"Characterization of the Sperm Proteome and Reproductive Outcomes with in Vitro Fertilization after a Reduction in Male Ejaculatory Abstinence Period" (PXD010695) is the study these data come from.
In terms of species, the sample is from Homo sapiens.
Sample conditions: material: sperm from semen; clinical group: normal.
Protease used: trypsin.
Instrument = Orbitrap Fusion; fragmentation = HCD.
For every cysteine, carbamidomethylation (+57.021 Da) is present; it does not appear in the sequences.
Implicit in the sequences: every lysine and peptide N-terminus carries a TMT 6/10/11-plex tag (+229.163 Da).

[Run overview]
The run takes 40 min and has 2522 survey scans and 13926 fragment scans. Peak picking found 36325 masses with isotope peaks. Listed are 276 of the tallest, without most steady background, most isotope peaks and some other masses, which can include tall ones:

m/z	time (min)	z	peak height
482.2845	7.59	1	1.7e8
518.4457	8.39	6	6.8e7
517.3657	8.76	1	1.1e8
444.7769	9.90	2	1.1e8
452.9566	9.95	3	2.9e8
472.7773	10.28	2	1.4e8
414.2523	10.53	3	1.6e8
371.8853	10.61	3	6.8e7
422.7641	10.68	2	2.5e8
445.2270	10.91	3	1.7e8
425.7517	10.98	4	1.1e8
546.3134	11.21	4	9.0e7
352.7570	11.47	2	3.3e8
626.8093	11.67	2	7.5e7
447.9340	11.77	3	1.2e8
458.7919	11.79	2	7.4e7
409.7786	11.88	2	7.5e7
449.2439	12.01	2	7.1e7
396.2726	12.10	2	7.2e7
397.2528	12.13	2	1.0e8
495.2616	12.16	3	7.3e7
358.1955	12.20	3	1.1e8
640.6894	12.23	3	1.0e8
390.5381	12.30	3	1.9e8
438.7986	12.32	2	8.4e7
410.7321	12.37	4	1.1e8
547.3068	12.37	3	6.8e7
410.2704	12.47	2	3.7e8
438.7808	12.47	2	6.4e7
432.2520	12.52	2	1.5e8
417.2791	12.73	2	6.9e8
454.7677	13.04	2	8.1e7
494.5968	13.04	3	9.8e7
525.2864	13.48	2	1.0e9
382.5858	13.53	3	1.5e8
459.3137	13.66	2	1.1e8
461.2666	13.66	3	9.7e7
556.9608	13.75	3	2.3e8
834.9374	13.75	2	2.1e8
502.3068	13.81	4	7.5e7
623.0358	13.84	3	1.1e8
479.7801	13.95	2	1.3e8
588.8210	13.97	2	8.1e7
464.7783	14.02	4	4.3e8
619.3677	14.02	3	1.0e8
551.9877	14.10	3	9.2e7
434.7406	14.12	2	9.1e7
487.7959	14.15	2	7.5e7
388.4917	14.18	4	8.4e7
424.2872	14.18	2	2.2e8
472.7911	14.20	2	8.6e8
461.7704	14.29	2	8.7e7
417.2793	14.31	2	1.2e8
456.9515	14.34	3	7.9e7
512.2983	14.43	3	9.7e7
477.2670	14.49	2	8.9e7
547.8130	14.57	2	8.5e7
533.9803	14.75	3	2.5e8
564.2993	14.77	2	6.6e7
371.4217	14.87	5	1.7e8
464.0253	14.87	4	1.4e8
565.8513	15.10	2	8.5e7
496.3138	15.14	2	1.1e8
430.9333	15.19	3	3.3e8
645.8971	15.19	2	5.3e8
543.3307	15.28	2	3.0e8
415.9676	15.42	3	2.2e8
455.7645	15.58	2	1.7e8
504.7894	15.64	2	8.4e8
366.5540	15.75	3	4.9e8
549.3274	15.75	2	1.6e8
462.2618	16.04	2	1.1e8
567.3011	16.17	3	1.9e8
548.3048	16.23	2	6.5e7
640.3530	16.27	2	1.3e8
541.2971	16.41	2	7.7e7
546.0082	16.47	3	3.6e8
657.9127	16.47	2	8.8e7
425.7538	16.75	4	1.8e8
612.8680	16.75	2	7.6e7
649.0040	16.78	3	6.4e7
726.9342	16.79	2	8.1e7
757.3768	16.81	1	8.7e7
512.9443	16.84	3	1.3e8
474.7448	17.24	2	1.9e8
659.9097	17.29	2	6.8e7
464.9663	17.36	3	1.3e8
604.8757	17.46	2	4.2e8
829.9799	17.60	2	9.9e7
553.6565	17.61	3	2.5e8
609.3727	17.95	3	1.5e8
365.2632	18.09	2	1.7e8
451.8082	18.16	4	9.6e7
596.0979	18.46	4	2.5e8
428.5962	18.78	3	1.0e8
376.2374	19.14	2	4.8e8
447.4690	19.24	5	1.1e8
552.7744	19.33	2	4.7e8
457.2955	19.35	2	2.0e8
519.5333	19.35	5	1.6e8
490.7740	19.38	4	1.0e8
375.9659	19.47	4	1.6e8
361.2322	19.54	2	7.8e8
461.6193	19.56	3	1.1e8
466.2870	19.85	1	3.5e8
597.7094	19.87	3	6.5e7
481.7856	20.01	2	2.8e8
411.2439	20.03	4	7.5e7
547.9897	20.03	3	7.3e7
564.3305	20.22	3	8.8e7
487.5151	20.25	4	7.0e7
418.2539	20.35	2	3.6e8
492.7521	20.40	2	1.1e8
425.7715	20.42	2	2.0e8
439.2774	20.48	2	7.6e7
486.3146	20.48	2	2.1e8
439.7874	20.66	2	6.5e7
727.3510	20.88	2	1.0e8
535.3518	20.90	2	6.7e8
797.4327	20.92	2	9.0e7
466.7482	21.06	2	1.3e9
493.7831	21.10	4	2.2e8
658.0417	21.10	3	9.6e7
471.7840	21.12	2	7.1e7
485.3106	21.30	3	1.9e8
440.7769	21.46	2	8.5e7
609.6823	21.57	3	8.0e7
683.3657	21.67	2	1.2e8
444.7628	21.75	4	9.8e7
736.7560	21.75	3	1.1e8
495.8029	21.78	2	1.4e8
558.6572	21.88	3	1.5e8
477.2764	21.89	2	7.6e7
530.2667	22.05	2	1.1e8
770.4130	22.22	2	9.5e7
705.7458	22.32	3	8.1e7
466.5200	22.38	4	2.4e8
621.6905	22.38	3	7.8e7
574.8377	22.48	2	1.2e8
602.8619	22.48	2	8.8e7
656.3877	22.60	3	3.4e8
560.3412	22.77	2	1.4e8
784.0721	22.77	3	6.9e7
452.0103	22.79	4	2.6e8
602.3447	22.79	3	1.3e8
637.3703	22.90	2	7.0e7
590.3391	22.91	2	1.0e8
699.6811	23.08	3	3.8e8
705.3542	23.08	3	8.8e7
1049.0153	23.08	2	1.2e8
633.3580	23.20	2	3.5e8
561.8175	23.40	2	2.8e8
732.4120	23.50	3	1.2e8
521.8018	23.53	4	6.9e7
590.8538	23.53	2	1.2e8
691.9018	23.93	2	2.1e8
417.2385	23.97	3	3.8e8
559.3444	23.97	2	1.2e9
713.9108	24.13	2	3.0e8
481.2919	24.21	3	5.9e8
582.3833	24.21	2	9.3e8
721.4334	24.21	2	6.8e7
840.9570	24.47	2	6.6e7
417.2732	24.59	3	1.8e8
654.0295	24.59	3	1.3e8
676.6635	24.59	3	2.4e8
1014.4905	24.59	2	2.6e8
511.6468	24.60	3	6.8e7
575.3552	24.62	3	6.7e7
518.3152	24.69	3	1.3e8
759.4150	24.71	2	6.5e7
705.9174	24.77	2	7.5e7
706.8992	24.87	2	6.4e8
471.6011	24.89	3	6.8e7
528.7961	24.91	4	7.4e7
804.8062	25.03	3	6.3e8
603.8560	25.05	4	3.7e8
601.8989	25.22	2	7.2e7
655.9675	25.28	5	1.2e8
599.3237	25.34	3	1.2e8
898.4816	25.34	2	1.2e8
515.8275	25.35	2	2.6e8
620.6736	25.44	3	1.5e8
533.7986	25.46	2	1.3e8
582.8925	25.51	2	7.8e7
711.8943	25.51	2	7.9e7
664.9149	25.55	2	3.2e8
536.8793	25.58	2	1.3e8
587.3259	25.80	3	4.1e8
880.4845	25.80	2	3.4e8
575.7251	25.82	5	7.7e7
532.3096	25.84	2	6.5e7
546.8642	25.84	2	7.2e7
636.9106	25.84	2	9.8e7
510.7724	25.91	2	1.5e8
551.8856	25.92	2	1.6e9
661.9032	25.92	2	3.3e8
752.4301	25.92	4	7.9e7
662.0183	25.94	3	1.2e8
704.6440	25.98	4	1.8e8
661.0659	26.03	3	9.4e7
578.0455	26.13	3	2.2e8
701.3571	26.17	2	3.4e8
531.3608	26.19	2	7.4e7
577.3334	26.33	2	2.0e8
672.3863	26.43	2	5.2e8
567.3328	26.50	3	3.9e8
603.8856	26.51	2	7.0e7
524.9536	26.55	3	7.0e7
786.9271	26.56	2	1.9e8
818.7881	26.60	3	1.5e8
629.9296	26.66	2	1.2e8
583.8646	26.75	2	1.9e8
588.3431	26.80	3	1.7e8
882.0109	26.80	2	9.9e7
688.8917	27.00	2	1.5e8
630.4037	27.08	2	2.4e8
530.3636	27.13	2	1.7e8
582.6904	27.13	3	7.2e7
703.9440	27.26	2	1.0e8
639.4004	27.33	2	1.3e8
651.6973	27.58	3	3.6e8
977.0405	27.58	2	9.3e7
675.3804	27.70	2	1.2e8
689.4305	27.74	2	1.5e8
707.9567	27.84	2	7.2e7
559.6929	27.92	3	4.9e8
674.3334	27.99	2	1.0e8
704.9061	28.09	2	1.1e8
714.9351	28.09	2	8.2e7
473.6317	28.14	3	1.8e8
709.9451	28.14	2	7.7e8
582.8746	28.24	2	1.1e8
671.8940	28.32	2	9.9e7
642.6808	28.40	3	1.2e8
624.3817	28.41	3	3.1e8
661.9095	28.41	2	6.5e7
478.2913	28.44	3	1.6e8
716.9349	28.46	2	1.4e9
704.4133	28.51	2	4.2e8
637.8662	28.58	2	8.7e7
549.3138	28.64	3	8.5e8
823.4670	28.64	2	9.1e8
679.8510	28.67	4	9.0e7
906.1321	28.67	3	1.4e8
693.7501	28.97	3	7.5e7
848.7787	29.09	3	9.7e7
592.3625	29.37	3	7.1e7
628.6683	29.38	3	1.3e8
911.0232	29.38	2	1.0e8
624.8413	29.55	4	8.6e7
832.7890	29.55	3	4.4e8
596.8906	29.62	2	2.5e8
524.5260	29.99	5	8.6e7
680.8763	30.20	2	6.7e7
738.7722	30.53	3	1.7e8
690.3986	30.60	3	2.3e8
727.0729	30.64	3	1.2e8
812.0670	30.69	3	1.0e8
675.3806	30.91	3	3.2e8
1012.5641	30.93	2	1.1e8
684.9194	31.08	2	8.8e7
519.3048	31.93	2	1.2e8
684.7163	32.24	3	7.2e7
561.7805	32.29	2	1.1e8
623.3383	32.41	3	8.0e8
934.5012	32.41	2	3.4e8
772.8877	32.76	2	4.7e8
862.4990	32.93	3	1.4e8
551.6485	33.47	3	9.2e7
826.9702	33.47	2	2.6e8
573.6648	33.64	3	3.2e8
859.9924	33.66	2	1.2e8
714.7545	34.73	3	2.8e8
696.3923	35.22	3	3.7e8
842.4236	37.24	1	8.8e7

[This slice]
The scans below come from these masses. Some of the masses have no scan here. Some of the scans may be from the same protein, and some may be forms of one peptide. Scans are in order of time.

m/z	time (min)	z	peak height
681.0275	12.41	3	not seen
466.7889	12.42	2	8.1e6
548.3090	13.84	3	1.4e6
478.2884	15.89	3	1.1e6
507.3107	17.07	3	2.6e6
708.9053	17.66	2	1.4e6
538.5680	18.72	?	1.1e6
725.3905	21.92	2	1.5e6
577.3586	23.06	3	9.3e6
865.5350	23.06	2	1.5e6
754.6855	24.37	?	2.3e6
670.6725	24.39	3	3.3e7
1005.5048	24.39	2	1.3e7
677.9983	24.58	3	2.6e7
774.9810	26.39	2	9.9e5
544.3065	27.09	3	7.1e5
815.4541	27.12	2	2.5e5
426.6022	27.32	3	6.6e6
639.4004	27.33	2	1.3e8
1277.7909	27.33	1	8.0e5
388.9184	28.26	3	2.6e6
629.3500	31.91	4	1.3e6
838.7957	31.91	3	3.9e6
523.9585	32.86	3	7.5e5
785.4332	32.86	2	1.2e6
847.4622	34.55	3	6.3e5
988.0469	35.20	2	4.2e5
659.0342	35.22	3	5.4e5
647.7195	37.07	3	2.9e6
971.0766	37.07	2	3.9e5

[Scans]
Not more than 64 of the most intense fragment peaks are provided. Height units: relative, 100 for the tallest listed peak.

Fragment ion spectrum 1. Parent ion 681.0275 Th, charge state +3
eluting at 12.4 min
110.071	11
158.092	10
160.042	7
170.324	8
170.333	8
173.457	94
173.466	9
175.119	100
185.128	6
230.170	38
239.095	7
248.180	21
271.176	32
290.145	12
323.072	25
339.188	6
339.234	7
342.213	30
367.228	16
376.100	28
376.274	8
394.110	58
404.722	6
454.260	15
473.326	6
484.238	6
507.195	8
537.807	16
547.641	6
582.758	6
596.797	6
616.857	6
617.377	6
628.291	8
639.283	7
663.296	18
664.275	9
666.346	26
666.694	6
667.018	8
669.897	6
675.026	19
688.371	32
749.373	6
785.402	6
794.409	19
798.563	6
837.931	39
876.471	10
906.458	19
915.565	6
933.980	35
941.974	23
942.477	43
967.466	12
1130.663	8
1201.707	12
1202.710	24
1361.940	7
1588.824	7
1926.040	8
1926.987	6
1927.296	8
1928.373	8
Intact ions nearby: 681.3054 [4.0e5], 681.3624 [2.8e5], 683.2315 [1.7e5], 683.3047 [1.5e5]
Likeliest peptide: HSPDTAEGQLKEDR (90%)
What each peak is: y1 = 175.119 | y13++ = 837.931 | whole tag = 230.170 | b13++ = 933.980 | y10++ = 688.371 | b4 = 666.346 | precursor-H2O+++ = 675.026 | y12++ = 794.409 | b1 = 367.228 | y7++ = 537.807 | b2 = 454.260 | b7 = 967.466 | y2 = 290.145 | immonium H = 110.071 | y1-NH3 = 158.092 | b12++ = 876.471 | a1 = 339.234 | b5-H2O = 749.373 | b7++ = 484.238 | y12-H2O++ = 785.402

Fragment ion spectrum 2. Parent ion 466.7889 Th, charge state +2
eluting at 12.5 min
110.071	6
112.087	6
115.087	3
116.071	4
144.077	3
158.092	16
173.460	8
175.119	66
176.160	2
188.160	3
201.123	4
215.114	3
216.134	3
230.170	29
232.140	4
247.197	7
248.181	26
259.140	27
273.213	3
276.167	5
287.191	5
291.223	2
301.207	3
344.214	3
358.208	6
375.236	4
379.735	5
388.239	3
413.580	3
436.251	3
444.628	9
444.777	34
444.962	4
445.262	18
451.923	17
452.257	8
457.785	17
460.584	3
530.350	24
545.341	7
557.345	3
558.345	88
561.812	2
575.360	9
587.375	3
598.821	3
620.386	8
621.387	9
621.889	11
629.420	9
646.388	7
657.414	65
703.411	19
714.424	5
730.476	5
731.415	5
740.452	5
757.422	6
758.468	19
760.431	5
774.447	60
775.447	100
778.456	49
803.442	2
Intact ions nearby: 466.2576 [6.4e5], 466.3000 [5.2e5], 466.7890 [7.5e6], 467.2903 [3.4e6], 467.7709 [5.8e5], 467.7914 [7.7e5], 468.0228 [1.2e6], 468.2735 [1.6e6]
Likeliest peptide: GTGIVTR (98%)
What each peak is: b4 = 558.345 | y1 = 175.119 | b5 = 657.414 | whole tag = 230.170 | y2-NH3 = 259.140 | a4 = 530.350 | b6 = 758.468 | b3 = 445.262 | precursor-H2O++ = 457.785 | y1-NH3 = 158.092 | a5 = 629.420 | y5 = 545.341 | y6 = 646.388 | immonium R-NH3 = 112.087 | y3-NH3 = 358.208 | b6-H2O = 740.452 | y2 = 276.167 | b1 = 287.191 | y3 = 375.236 | b2 = 388.239

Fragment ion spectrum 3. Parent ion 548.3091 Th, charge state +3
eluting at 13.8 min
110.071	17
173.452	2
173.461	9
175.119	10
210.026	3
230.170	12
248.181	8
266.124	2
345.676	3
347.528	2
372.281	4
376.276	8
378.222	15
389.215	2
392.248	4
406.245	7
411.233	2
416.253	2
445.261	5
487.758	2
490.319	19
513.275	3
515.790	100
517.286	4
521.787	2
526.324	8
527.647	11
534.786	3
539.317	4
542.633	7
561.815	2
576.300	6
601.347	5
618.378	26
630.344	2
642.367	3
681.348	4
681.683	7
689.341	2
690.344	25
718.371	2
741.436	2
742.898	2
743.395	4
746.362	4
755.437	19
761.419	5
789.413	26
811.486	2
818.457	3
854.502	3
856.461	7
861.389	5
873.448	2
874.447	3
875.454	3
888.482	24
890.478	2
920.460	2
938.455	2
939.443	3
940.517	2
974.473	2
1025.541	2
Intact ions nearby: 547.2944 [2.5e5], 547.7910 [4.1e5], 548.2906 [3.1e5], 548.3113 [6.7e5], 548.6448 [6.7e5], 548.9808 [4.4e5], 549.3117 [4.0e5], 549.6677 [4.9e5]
Likeliest peptide: TNMNVVHQNK (99%)
What each peak is: y3 = 618.378 | b5 = 789.413 | b4 = 690.344 | b6 = 888.482 | y4 = 755.437 | y2 = 490.319 | immonium H = 110.071 | y4++ = 378.222 | whole tag = 230.170 | y1 = 376.276 | precursor-NH3+++ = 542.633 | b3 = 576.300 | a5 = 761.419 | b2 = 445.261 | y3-NH3 = 601.347 | b7++ = 513.275 | y5 = 854.502 | int(HQ) = 266.124 | b7 = 1025.541

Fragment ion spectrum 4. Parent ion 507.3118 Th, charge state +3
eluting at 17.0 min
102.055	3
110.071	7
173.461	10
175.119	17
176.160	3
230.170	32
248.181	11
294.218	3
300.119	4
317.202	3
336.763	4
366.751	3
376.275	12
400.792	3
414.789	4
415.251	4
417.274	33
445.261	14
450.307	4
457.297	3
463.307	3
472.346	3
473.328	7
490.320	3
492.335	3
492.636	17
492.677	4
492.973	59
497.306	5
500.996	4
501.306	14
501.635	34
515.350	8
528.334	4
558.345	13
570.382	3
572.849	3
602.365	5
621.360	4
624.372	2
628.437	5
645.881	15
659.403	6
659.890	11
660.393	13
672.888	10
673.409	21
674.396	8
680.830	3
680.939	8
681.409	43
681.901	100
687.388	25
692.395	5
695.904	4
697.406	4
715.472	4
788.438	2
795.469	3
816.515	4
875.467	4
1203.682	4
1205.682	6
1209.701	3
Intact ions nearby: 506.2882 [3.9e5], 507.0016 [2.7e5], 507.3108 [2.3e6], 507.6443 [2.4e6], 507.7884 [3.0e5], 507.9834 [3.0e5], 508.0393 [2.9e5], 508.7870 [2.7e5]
Likeliest peptide: SQLETSLKR (99%)
What each peak is: precursor-NH3+++ = 501.635 | y5++ = 417.274 | whole tag = 230.170 | b4 = 687.388 | b8++ = 673.409 | y1 = 175.119 | b2 = 445.261 | precursor-H2O+++ = 501.306 | b3 = 558.345 | y2-NH3 = 515.350 | y3-NH3 = 628.437 | y8++ = 602.365 | y4-NH3 = 715.472 | y5-NH3 = 816.515 | b6 = 875.467 | immonium E = 102.055 | b1 = 317.202 | y4++ = 366.751 | b5 = 788.438

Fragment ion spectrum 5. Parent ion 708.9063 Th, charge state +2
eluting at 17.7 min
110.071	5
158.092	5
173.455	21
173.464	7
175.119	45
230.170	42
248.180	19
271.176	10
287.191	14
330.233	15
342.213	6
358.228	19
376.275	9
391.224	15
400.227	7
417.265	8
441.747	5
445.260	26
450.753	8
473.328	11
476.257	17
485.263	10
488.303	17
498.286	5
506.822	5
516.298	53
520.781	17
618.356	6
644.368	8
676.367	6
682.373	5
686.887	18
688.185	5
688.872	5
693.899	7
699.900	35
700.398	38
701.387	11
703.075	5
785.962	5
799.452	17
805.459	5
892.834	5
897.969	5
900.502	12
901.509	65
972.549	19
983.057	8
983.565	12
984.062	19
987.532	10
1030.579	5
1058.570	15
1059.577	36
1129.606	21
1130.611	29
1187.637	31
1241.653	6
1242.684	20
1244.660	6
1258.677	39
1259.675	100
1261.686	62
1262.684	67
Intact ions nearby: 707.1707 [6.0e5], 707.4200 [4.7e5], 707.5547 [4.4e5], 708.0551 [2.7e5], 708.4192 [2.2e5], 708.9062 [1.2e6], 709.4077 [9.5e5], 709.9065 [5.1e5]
Likeliest peptide: GASAPSVTSAALR (99%)
What each peak is: y9 = 901.509 | b4 = 516.298 | y1 = 175.119 | whole tag = 230.170 | precursor-H2O++ 13C = 700.398 | y11 = 1059.577 | precursor-H2O++ = 699.900 | y12 = 1130.611 | b3 = 445.260 | b11 = 1129.606 | b12 = 1242.684 | b2 = 358.228 | y10 = 972.549 | b7 = 799.452 | a4 = 488.303 | b10 = 1058.570 | a2 = 330.233 | b1 = 287.191 | b8 = 900.502 | y2-NH3 = 271.176 | b9 = 987.532 | a3 = 417.265 | y3-NH3 = 342.213 | y6 = 618.356 | y1-NH3 = 158.092 | b4-H2O = 498.286 | b6-H2O = 682.373

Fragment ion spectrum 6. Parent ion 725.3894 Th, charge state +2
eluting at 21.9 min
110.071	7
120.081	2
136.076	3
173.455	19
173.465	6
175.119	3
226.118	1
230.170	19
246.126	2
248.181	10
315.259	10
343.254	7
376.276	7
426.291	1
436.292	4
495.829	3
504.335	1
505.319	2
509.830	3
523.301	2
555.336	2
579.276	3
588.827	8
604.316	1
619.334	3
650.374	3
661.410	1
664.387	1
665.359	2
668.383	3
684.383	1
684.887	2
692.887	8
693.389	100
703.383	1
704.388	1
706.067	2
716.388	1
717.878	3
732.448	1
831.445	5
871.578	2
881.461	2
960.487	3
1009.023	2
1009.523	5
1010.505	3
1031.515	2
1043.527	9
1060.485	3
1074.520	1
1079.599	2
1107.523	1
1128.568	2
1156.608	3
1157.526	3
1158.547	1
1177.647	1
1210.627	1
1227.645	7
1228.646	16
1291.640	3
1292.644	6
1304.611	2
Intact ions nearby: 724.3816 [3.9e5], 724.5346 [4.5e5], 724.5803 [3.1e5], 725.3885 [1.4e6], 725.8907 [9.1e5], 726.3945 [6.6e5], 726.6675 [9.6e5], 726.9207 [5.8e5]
Likeliest peptide: IM[Oxidation]EYYEK (90%)
What each peak is: precursor-CH4SO++ = 693.389 | whole tag = 230.170 | a1 = 315.259 | y6-CH4SO = 1043.527 | b1 = 343.254 | y1 = 376.276 | y4 = 831.445 | immonium Y = 136.076 | y5 = 960.487 | b6-CH4SO = 1010.505 | y3 = 668.383 | y3-H2O = 650.374 | b3 = 619.334 | y2 = 505.319 | b5-CH4SO = 881.461 | b3-CH4SO = 555.336 | b2-CH4SO = 426.291 | precursor-H2O++ = 716.388 | y6 = 1107.523

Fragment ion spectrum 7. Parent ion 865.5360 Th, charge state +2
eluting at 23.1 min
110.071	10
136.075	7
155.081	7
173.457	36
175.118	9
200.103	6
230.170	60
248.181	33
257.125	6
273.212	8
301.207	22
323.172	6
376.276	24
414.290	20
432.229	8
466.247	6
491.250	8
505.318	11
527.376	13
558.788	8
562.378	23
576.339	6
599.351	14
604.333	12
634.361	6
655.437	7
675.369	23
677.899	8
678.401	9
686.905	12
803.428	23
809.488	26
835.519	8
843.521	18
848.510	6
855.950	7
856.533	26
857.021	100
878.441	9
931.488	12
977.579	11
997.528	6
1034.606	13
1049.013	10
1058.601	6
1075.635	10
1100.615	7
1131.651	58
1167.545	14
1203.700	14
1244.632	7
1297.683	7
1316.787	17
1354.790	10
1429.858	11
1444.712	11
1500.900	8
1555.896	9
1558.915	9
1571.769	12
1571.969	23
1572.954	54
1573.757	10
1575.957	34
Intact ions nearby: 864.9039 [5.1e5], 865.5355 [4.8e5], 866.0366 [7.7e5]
Likeliest peptide: AILQATLREEK (99%)
What each peak is: precursor-NH3++ = 857.021 | whole tag = 230.170 | precursor-H2O++ = 856.533 | y1 = 376.276 | b1 = 301.207 | b2 = 414.290 | y9 = 1316.787 | y8 = 1203.700 | b3 = 527.376 | y2 = 505.318 | y10 = 1429.858 | b10 = 1354.790 | y7 = 1075.635 | b10++ 13C = 678.401 | b10++ = 677.899 | a1 = 273.212 | b4 = 655.437 | y7-NH3 = 1058.601 | y3 = 634.361

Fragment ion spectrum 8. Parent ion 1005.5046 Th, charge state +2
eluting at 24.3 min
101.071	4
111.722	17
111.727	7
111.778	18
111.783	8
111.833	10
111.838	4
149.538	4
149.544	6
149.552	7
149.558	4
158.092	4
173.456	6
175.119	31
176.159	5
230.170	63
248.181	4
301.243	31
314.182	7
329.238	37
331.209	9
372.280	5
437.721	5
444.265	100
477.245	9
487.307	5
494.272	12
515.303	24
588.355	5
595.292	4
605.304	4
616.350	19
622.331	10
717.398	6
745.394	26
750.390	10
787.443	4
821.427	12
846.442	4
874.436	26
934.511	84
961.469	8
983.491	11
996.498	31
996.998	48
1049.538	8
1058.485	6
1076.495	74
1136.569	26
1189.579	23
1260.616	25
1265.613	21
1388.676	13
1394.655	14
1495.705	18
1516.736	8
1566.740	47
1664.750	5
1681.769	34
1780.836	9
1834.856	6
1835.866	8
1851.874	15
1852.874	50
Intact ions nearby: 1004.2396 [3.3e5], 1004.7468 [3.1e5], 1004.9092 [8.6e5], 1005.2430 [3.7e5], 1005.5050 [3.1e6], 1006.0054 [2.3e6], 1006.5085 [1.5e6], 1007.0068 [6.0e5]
Likeliest peptide: VDATEESDLAQQYGVR (99%)
What each peak is: b2 = 444.265 | y8 = 934.511 | b8 = 1076.495 | whole tag = 230.170 | precursor-NH3++ = 996.998 | y14 = 1566.740 | b1 = 329.238 | y15 = 1681.769 | y1 = 175.119 | a1 = 301.243 | precursor-H2O++ = 996.498 | b5 = 745.394 | b6 = 874.436 | y10 = 1136.569 | b10 = 1260.616 | b3 = 515.303 | b9 = 1189.579 | y11 = 1265.613 | b4 = 616.350 | y13 = 1495.705 | y12 = 1394.655 | b11 = 1388.676 | y4 = 494.272 | y7 = 821.427 | y6 = 750.390 | y5 = 622.331 | y3 = 331.209 | y4-NH3 = 477.245 | b7 = 961.469 | b12 = 1516.736 | y9 = 1049.538 | y3-NH3 = 314.182 | b8-H2O = 1058.485 | a5 = 717.398 | a4 = 588.355 | a3 = 487.307 | y15-NH3 = 1664.750 | y1-NH3 = 158.092 | y5-NH3 = 605.304 | immonium Q = 101.071 | a6 = 846.442

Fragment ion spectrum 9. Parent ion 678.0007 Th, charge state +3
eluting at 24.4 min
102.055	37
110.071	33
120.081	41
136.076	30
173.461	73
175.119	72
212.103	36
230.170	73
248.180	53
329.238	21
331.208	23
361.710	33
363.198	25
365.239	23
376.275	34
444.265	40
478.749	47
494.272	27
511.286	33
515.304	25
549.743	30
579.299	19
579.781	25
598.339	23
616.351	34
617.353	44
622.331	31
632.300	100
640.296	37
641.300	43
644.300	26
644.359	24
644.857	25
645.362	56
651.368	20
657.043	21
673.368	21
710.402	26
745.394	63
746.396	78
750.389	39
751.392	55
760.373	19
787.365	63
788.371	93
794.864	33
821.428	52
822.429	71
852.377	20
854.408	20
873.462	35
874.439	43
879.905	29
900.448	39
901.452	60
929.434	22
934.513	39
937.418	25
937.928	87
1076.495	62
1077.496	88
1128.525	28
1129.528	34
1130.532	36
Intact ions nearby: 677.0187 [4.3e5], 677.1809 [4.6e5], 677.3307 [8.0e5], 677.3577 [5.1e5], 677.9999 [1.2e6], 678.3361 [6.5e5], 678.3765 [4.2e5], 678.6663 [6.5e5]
Likeliest peptide: no confident match

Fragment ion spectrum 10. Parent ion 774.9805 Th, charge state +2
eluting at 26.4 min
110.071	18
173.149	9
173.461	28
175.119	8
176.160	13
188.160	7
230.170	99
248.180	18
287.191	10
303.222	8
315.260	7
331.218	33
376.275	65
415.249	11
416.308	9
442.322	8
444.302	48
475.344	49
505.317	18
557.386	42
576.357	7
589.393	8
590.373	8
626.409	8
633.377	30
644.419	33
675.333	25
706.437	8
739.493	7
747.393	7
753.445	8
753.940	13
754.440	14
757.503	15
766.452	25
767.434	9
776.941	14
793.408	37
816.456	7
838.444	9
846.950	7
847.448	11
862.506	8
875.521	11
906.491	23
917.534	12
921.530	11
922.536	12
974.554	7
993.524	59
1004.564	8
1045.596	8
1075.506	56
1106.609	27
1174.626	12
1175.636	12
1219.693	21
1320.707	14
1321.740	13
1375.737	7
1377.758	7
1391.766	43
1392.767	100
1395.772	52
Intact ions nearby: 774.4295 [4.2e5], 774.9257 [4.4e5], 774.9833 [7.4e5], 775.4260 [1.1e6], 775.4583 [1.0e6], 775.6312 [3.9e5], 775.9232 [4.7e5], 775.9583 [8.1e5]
Likeliest peptide: none found

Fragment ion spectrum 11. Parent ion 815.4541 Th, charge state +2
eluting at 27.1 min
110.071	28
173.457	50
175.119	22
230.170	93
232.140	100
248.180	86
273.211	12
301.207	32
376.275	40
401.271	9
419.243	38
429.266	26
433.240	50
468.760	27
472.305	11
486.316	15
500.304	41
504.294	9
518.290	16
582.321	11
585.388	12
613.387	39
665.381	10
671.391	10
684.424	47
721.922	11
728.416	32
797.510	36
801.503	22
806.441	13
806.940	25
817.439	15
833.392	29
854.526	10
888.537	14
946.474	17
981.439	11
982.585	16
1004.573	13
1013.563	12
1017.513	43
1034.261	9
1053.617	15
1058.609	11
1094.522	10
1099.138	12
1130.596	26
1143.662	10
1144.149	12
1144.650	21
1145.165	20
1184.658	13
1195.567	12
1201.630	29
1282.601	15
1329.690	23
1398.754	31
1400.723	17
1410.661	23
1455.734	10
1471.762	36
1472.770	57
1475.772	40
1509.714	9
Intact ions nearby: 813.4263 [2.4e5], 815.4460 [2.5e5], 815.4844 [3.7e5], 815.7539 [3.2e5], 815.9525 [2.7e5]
Likeliest peptide: AQAIAIGQAMVDGR (99%)
What each peak is: y2 = 232.140 | whole tag = 230.170 | b5 = 684.424 | y10 = 1017.513 | b3 = 500.304 | b4 = 613.387 | b6 = 797.510 | b1 = 301.207 | b12 = 1398.754 | y8 = 833.392 | y12 = 1201.630 | b2 = 429.266 | y11 = 1130.596 | precursor-NH3++ = 806.940 | y13 = 1329.690 | y1 = 175.119 | y9 = 946.474 | b8 = 982.585 | b9 = 1053.617 | b10 = 1184.658 | precursor-H2O++ = 806.441 | a4 = 585.388 | a1 = 273.211 | a3 = 472.305 | b7 = 854.526 | a2 = 401.271
Likely co-fragmented peptide: AQLEGHAVQSTLQSEEWFR, 3+, precursor 815.75. Ions: b4 = 671.391 | b5 = 728.416 | y7 = 981.439 | y8 = 1094.522 | y9 = 1195.567 | y10 = 1282.601 | y11 = 1410.661

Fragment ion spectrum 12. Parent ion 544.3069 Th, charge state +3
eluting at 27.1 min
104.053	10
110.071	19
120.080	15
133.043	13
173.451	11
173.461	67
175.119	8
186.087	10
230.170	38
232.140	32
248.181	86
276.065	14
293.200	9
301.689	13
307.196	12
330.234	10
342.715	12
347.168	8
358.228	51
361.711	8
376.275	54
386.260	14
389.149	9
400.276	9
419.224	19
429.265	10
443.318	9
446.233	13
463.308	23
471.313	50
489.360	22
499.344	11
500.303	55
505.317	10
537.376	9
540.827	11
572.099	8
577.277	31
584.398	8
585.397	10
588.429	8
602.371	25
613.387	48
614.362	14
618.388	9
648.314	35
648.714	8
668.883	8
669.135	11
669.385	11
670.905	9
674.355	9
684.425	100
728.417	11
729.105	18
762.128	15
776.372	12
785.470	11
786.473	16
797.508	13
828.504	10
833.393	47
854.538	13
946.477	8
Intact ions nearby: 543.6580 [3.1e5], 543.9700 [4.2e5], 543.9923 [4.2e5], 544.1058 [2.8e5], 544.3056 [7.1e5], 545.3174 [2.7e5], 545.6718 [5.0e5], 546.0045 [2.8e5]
Likeliest peptide: AQAIAIGQAMVDGR as its M+1 isotope (98%)
What each peak is: b5 = 684.425 | b3 = 500.303 | b4 = 613.387 | y8 = 833.393 | whole tag = 230.170 | y6 = 648.314 | y2 = 232.140 | y5 = 577.277 | b6 = 797.508 | b7 = 854.538 | y4 = 446.233 | y7 = 776.372 | b2 = 429.265 | immonium M = 104.053 | y9 = 946.477 | y3 = 347.168 | y1 = 175.119

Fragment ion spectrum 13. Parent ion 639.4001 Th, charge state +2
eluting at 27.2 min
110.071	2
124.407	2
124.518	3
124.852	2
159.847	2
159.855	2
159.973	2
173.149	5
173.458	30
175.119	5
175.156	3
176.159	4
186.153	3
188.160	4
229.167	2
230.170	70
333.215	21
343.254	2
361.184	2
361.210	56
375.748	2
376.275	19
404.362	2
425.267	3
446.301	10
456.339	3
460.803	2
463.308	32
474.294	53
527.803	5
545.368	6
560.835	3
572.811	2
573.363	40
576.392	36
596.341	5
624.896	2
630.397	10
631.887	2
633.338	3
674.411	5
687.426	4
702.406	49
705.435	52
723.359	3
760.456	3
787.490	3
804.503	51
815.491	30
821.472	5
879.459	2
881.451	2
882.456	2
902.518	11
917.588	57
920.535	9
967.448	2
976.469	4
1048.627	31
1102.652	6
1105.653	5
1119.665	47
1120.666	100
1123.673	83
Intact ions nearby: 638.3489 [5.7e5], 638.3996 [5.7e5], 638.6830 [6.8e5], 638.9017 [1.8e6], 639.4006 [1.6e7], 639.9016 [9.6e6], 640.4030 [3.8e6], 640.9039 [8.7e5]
Likeliest peptide: MLVELSK (99%)
What each peak is: whole tag = 230.170 | y6 = 917.588 | b1 = 361.210 | b2 = 474.294 | y4 = 705.435 | y5 = 804.503 | b4 = 702.406 | b3 = 573.363 | y3 = 576.392 | y2 = 463.308 | b5 = 815.491 | a1 = 333.215 | y1 = 376.275 | b6 = 902.518 | a2 = 446.301 | precursor-H2O++ = 630.397 | a3 = 545.368 | a4 = 674.411 | y4-H2O = 687.426 | a5 = 787.490

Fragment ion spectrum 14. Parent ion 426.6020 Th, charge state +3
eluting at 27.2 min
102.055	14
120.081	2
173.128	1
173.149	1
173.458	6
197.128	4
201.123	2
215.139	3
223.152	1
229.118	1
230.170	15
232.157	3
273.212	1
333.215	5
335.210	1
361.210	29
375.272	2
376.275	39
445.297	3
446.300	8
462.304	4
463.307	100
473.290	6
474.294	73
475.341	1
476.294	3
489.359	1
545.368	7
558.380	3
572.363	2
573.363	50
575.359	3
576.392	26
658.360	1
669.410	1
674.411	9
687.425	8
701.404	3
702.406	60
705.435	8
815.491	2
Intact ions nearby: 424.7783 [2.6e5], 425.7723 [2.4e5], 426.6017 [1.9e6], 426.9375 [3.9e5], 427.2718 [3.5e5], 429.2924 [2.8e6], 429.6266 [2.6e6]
Same neutral mass as scan 13, in a different charge state and at about the same time. The peaks in common include scan 13's b2, b3, b4, b5, y1, y2, y3 and y4.
Likeliest peptide: MLVELSK (98%)
What each peak is: y2 = 463.307 | b2 = 474.294 | b4 = 702.406 | b3 = 573.363 | y1 = 376.275 | b1 = 361.210 | y3 = 576.392 | whole tag = 230.170 | immonium E = 102.055 | a4 = 674.411 | a2 = 446.300 | y4-H2O = 687.425 | y4 = 705.435 | a3 = 545.368 | a1 = 333.215 | y3-H2O = 558.380 | y2++ = 232.157 | y2-H2O = 445.297 | b5 = 815.491 | int(LS) = 201.123 | int(LS-CO) = 173.128 | int(VE) = 229.118 | y2-H2O++ = 223.152

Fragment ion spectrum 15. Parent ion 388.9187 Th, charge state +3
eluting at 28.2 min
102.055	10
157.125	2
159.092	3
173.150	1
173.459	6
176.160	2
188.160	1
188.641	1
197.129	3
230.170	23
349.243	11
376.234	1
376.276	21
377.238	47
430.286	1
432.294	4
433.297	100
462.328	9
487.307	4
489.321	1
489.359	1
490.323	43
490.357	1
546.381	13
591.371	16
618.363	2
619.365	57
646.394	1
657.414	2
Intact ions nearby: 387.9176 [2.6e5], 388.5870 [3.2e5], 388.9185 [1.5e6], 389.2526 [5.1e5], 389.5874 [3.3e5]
Likeliest peptide: not identified

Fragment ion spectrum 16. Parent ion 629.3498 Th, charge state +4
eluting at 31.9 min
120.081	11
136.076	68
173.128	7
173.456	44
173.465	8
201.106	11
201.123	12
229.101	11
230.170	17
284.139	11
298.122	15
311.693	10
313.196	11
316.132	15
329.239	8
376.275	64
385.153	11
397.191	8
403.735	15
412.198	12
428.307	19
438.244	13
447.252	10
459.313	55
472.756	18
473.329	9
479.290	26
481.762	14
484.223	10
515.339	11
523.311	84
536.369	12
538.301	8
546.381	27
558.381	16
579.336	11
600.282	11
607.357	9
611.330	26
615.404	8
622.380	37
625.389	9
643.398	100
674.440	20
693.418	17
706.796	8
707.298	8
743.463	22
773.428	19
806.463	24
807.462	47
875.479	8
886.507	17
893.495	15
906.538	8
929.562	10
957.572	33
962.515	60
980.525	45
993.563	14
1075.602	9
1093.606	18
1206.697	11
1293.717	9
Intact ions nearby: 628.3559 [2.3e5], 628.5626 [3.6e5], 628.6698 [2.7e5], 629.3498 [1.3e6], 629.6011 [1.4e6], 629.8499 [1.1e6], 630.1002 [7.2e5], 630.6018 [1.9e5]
Likeliest peptide: VVSQYSSLLSPMSVNAVM[Oxidation]K (99%)
What each peak is: b4 = 643.398 | y2 = 523.311 | immonium Y = 136.076 | y1 = 376.275 | b7-H2O = 962.515 | y2-CH4SO = 459.313 | y5 = 807.462 | b7 = 980.525 | y3 = 622.380 | y9++ = 611.330 | b5 = 806.463 | y5-CH4SO = 743.463 | b2 = 428.307 | b8 = 1093.606 | whole tag = 230.170 | y4 = 693.418 | y3-CH4SO = 558.381 | int(SPM) = 316.132 | int(SPM-H2O) = 298.122 | b6 = 893.495 | y7 = 993.563 | int(SL) = 201.123 | b9 = 1206.697 | b3 = 515.339 | int(PM) = 229.101 | int(PM-CO) = 201.106 | int(PMSVNA) = 600.282 | y3++ = 311.693 | y7-CH4SO = 929.562 | b10 = 1293.717 | b4-H2O = 625.389 | b8-H2O = 1075.602 | y6 = 906.538 | b6-H2O = 875.479 | b1 = 329.239 | a4 = 615.404 | int(SL-CO) = 173.128

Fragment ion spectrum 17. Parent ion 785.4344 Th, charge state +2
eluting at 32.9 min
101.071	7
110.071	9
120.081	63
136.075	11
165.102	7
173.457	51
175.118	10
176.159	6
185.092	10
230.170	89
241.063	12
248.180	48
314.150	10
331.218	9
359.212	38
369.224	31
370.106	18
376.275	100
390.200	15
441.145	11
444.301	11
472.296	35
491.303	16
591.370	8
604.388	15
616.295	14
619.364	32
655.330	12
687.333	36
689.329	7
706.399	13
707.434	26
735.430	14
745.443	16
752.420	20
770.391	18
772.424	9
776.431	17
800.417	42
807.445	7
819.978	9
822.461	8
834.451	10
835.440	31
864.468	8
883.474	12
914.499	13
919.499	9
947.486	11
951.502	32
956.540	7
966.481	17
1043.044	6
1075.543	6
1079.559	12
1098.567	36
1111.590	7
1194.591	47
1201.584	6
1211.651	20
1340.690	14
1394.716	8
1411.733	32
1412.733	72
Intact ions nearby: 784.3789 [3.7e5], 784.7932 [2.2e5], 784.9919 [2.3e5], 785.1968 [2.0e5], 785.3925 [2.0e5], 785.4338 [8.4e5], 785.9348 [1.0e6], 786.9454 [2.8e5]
Likeliest peptide: ELFSEMLDK (99%)
What each peak is: y1 = 376.275 | whole tag = 230.170 | immonium F = 120.081 | b8 = 1194.591 | b1 = 359.212 | y7 = 1098.567 | b2 = 472.296 | b3 = 619.364 | y6 = 951.502 | b5 = 835.440 | y8 = 1211.651 | b6 = 966.481 | precursor-H2O++ = 776.431 | y2 = 491.303 | y3 = 604.388 | y4 = 735.430 | b4 = 706.399 | b7 = 1079.559 | a2 = 444.301 | a1 = 331.218 | a3 = 591.370 | y5 = 864.468 | a5 = 807.445

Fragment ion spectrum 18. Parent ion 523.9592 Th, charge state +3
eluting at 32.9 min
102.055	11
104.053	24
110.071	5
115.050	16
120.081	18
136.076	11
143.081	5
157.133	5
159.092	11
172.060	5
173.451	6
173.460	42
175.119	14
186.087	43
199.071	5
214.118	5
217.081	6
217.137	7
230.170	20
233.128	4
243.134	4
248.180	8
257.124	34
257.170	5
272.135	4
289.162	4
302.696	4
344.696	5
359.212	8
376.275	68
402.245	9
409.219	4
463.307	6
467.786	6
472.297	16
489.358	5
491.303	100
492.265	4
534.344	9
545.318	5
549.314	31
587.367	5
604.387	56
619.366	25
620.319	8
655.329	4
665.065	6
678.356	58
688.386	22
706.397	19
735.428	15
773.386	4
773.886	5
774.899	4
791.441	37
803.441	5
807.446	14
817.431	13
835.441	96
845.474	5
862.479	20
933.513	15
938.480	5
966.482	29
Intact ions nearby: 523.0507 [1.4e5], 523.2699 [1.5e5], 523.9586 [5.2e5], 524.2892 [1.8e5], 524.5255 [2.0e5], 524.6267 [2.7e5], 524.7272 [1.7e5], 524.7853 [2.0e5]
The same neutral mass as scan 17, at another charge and at about the same time. Shared peaks include that scan's b3, b4, b5, b6, y1, y2, y3 and y4.
Likeliest peptide: ELFSEMLDK (99%)
What each peak is: y2 = 491.303 | b5 = 835.441 | y1 = 376.275 | y3 = 604.387 | b6 = 966.482 | b3 = 619.366 | immonium M = 104.053 | b4-H2O = 688.386 | whole tag = 230.170 | b4 = 706.397 | immonium F = 120.081 | b2 = 472.297 | y4 = 735.428 | a5 = 807.446 | b5-H2O = 817.431 | immonium E = 102.055 | b1 = 359.212 | int(SE) = 217.081 | int(SE-H2O) = 199.071 | a6 = 938.480 | y3++ = 302.696

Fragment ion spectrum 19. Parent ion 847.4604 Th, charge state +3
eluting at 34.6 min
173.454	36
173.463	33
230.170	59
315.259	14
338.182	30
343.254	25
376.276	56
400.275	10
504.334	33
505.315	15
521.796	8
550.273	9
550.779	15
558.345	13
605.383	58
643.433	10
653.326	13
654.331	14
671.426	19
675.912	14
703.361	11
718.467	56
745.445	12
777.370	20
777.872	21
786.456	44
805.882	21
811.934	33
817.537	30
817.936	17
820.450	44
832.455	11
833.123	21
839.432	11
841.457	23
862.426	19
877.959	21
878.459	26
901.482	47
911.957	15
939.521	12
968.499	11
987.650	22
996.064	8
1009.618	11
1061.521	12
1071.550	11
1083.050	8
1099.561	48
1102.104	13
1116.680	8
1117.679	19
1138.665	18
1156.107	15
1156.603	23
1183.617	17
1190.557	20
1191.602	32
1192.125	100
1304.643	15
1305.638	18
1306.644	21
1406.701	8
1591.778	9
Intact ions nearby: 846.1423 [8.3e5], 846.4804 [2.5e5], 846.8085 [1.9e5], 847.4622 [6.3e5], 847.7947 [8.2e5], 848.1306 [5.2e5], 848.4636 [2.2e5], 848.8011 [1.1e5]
Likeliest peptide: LGGTIDDCELVEGLVLTQK plus a sodium ion in place of a proton (+21.982 Da), site not determined (90%)
What each peak is: whole tag = 230.170 | y3 = 605.383 | y1 = 376.276 | y4 = 718.467 | y18++ = 1099.561 | b7 = 901.482 | y12++ = 820.450 | b6 = 786.456 | y2 = 504.334 | y12-NH3++ = 811.934 | y5 = 817.537 | y13++ 13C = 878.459 | b1 = 343.254 | precursor-H2O+++ = 841.457 | y7 = 987.650 | y13++ = 877.959 | b9 = 1190.557 | b5 = 671.426 | y8 = 1138.665 | a1 = 315.259 | y10++ = 675.912 | b4 = 558.345 | b8 = 1061.521 | a5 = 643.433 | b2 = 400.275

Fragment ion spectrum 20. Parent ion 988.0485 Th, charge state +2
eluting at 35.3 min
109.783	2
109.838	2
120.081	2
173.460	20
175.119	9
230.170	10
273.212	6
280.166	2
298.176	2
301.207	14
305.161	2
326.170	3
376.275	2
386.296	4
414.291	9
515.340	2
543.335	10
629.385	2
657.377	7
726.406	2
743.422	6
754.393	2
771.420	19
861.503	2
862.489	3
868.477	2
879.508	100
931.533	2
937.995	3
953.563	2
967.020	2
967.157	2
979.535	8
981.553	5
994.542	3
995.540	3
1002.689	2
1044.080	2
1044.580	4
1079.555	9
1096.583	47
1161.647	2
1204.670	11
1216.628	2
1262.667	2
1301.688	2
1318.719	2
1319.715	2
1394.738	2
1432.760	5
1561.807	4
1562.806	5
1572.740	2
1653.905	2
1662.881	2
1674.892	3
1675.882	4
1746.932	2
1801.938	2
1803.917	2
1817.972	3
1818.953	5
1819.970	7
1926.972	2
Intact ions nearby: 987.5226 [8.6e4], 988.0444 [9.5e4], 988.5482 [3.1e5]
Likeliest peptide: AIENNPLDPSLFLFR (99%)
What each peak is: y7 = 879.508 | b8 = 1096.583 | b5 = 771.420 | b1 = 301.207 | y10 = 1204.670 | whole tag = 230.170 | b3 = 543.335 | b8-NH3 = 1079.555 | b2 = 414.291 | y1 = 175.119 | precursor-NH3++ = 979.535 | b4 = 657.377 | a5 = 743.422 | a1 = 273.212 | b7 = 981.553 | y12 = 1432.760 | y13 13C = 1562.806 | y13 = 1561.807 | a2 = 386.296 | y14 13C = 1675.882 | y8 13C = 995.540 | y7-NH3 = 862.489 | y14 = 1674.892 | y8 = 994.542 | int(PLD) = 326.170 | y11 13C = 1319.715 | y11 = 1318.719 | y11-NH3 = 1301.688 | y2-NH3 = 305.161 | b13 = 1653.905 | a4 = 629.385 | a3 = 515.340 | immonium F = 120.081 | y7-H2O = 861.503 | int(PSL-H2O) = 280.166 | b6 = 868.477 | b5-NH3 = 754.393 | b10-H2O = 1262.667 | a7 = 953.563 | int(PSL) = 298.176

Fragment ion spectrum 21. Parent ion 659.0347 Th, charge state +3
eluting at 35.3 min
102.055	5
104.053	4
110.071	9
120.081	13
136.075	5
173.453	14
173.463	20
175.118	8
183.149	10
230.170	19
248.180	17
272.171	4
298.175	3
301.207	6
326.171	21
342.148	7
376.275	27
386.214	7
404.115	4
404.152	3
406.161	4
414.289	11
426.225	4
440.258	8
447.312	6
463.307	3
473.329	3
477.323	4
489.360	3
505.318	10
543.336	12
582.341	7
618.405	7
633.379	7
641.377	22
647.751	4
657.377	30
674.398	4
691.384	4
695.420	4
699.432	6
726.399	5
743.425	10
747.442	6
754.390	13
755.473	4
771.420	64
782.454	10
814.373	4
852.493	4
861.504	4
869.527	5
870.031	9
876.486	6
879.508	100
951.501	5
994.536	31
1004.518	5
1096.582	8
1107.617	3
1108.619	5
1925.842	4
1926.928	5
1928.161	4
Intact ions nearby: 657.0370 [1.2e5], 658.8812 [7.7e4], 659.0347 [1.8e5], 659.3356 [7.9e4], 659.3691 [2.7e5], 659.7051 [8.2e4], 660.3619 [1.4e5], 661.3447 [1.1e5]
The same neutral mass as scan 20, at another charge and at about the same time. Shared peaks include scan 20's b2, b3, b4, b5, b8, y1, y7 and y8.
Likeliest peptide: AIENNPLDPSLFLFR (99%)
What each peak is: y7 = 879.508 | b5 = 771.420 | y8 = 994.536 | b4 = 657.377 | int(PLD) = 326.171 | whole tag = 230.170 | b5-NH3 = 754.390 | immonium F = 120.081 | b3 = 543.336 | b2 = 414.289 | a5 = 743.425 | y6 = 782.454 | b8 = 1096.582 | y7++ = 440.258 | y1 = 175.118 | y4 = 582.341 | b1 = 301.207 | immonium E = 102.055 | y5 = 695.420 | y7-H2O = 861.504 | y9 = 1107.617 | int(PSL) = 298.175

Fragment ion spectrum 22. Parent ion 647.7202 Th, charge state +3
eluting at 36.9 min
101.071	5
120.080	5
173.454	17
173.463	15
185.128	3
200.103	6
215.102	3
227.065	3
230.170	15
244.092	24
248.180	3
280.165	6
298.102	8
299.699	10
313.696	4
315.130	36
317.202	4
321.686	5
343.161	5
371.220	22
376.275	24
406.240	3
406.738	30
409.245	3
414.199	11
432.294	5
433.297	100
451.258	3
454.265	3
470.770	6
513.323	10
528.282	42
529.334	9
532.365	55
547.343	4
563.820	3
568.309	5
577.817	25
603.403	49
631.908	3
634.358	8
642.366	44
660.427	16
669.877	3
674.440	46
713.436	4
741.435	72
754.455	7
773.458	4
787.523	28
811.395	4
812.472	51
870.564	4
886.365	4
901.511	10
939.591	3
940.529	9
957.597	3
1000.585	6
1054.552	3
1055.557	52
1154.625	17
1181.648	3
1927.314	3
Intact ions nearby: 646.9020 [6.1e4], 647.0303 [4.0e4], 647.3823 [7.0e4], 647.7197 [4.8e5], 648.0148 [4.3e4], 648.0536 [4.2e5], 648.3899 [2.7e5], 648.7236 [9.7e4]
Likeliest peptide: SPVEVAQDVLAAVGK (99%)
What each peak is: y2 = 433.297 | b5 = 741.435 | y3 = 532.365 | b8 = 1055.557 | b6 = 812.472 | y4 = 603.403 | y5 = 674.440 | b4 = 642.366 | int(AQD) = 315.130 | y6 = 787.523 | y1 = 376.275 | int(QD) = 244.092 | b9 = 1154.625 | whole tag = 230.170 | int(VAQD) = 414.199 | b3 = 513.323 | b7 = 940.529 | int(AQ) = 200.103 | immonium Q = 101.071 | int(QDV) = 343.161 | a5 = 713.436 | b1 = 317.202 | int(LA) = 185.128 | int(DV) = 215.102

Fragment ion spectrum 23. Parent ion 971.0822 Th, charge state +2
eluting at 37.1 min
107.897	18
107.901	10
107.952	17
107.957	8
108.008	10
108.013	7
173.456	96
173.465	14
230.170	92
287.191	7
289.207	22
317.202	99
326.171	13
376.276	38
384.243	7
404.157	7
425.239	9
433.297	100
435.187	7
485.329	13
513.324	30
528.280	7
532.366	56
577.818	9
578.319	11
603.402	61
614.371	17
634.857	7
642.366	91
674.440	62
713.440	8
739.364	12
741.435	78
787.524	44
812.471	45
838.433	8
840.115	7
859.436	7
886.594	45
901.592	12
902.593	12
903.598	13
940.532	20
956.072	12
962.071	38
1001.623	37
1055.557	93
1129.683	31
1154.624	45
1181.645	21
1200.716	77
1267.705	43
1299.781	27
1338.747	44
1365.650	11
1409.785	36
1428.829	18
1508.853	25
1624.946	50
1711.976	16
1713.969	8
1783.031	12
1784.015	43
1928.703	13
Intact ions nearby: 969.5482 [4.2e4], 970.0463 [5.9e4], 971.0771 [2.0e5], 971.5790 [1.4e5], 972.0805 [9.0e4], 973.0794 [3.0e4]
Same neutral mass as scan 22, in a different charge state and at about the same time. Recurring here: that scan's b8, b9, y1, y2, y3, y4, y5 and y6.
Likeliest peptide: SPVEVAQDVLAAVGK (90%)
What each peak is: y2 = 433.297 | b1 = 317.202 | b8 = 1055.557 | whole tag = 230.170 | b4 = 642.366 | b5 = 741.435 | y10 = 1200.716 | y5 = 674.440 | y4 = 603.402 | y3 = 532.366 | y14 = 1624.946 | y7 = 886.594 | b6 = 812.471 | b9 = 1154.624 | b11 = 1338.747 | y6 = 787.524 | b10 = 1267.705 | y1 = 376.276 | precursor-H2O++ = 962.071 | y8 = 1001.623 | b12 = 1409.785 | y9 = 1129.683 | b3 = 513.324 | y11 = 1299.781 | b13 = 1508.853 | a1 = 289.207 | b7 = 940.532 | y12 = 1428.829 | a4 = 614.371 | int(PVE) = 326.171 | a3 = 485.329 | int(PVEV) = 425.239 | a5 = 713.440

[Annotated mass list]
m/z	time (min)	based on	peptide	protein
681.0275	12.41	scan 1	HSPDTAEGQLKEDR	RICTOR
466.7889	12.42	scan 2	GTGIVTR	DNM1L
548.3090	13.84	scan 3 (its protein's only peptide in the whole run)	TNMNVVHQNK	AFTPH (rests on one peptide)
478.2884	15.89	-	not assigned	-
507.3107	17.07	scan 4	SQLETSLKR	AKR7A2 (or a close relative)
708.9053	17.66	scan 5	GASAPSVTSAALR	AKR7A2
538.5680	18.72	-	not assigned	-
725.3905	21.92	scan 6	IM[Oxidation]EYYEK	ATP6V1E1 (or a close relative)
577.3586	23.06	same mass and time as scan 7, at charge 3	AILQATLREEK	AIMP1
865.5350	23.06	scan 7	AILQATLREEK	AIMP1
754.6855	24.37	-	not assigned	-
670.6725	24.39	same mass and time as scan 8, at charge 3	VDATEESDLAQQYGVR	P4HB
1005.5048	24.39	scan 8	VDATEESDLAQQYGVR	P4HB
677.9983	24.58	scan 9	not assigned	-
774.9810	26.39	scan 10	not assigned	-
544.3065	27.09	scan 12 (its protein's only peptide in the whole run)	AQAIAIGQAMVDGR as its M+1 isotope	PIKFYVE (rests on one peptide)
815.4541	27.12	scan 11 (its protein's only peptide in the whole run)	AQAIAIGQAMVDGR	PIKFYVE (rests on one peptide)
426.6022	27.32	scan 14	MLVELSK	CCT4
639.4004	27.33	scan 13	MLVELSK	CCT4
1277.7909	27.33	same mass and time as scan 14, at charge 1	MLVELSK	CCT4
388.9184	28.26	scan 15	not assigned	-
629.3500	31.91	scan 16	VVSQYSSLLSPMSVNAVM[Oxidation]K	CCT4
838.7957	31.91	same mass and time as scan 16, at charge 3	VVSQYSSLLSPMSVNAVM[Oxidation]K	CCT4
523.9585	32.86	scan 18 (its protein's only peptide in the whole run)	ELFSEMLDK	IFT27 (rests on one peptide)
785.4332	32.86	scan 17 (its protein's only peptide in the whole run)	ELFSEMLDK	IFT27 (rests on one peptide)
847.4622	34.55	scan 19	LGGTIDDCELVEGLVLTQK + a sodium ion in place of a proton (+21.982 Da) (site open)	CCT4
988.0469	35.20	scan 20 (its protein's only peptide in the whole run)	AIENNPLDPSLFLFR	TTC16 (rests on one peptide)
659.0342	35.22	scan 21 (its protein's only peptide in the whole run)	AIENNPLDPSLFLFR	TTC16 (rests on one peptide)
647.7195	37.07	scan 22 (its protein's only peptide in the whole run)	SPVEVAQDVLAAVGK	DHRS7B (rests on one peptide)
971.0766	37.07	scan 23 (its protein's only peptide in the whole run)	SPVEVAQDVLAAVGK	DHRS7B (rests on one peptide)

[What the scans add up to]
- Scans 4 and 5: 2 peptides of Aflatoxin B1 aldehyde reductase member 2 (AKR7A2, O43488). These scans cover residues 121-129 and 285-297 of its 359 residues. 1 of the peptides could also come from a close relative.
- Scans 13, 14, 16 and 19: 3 peptides of T-complex protein 1 subunit delta (CCT4, P50991). These scans cover residues 90-96, 175-193 and 214-232 of its 539 residues.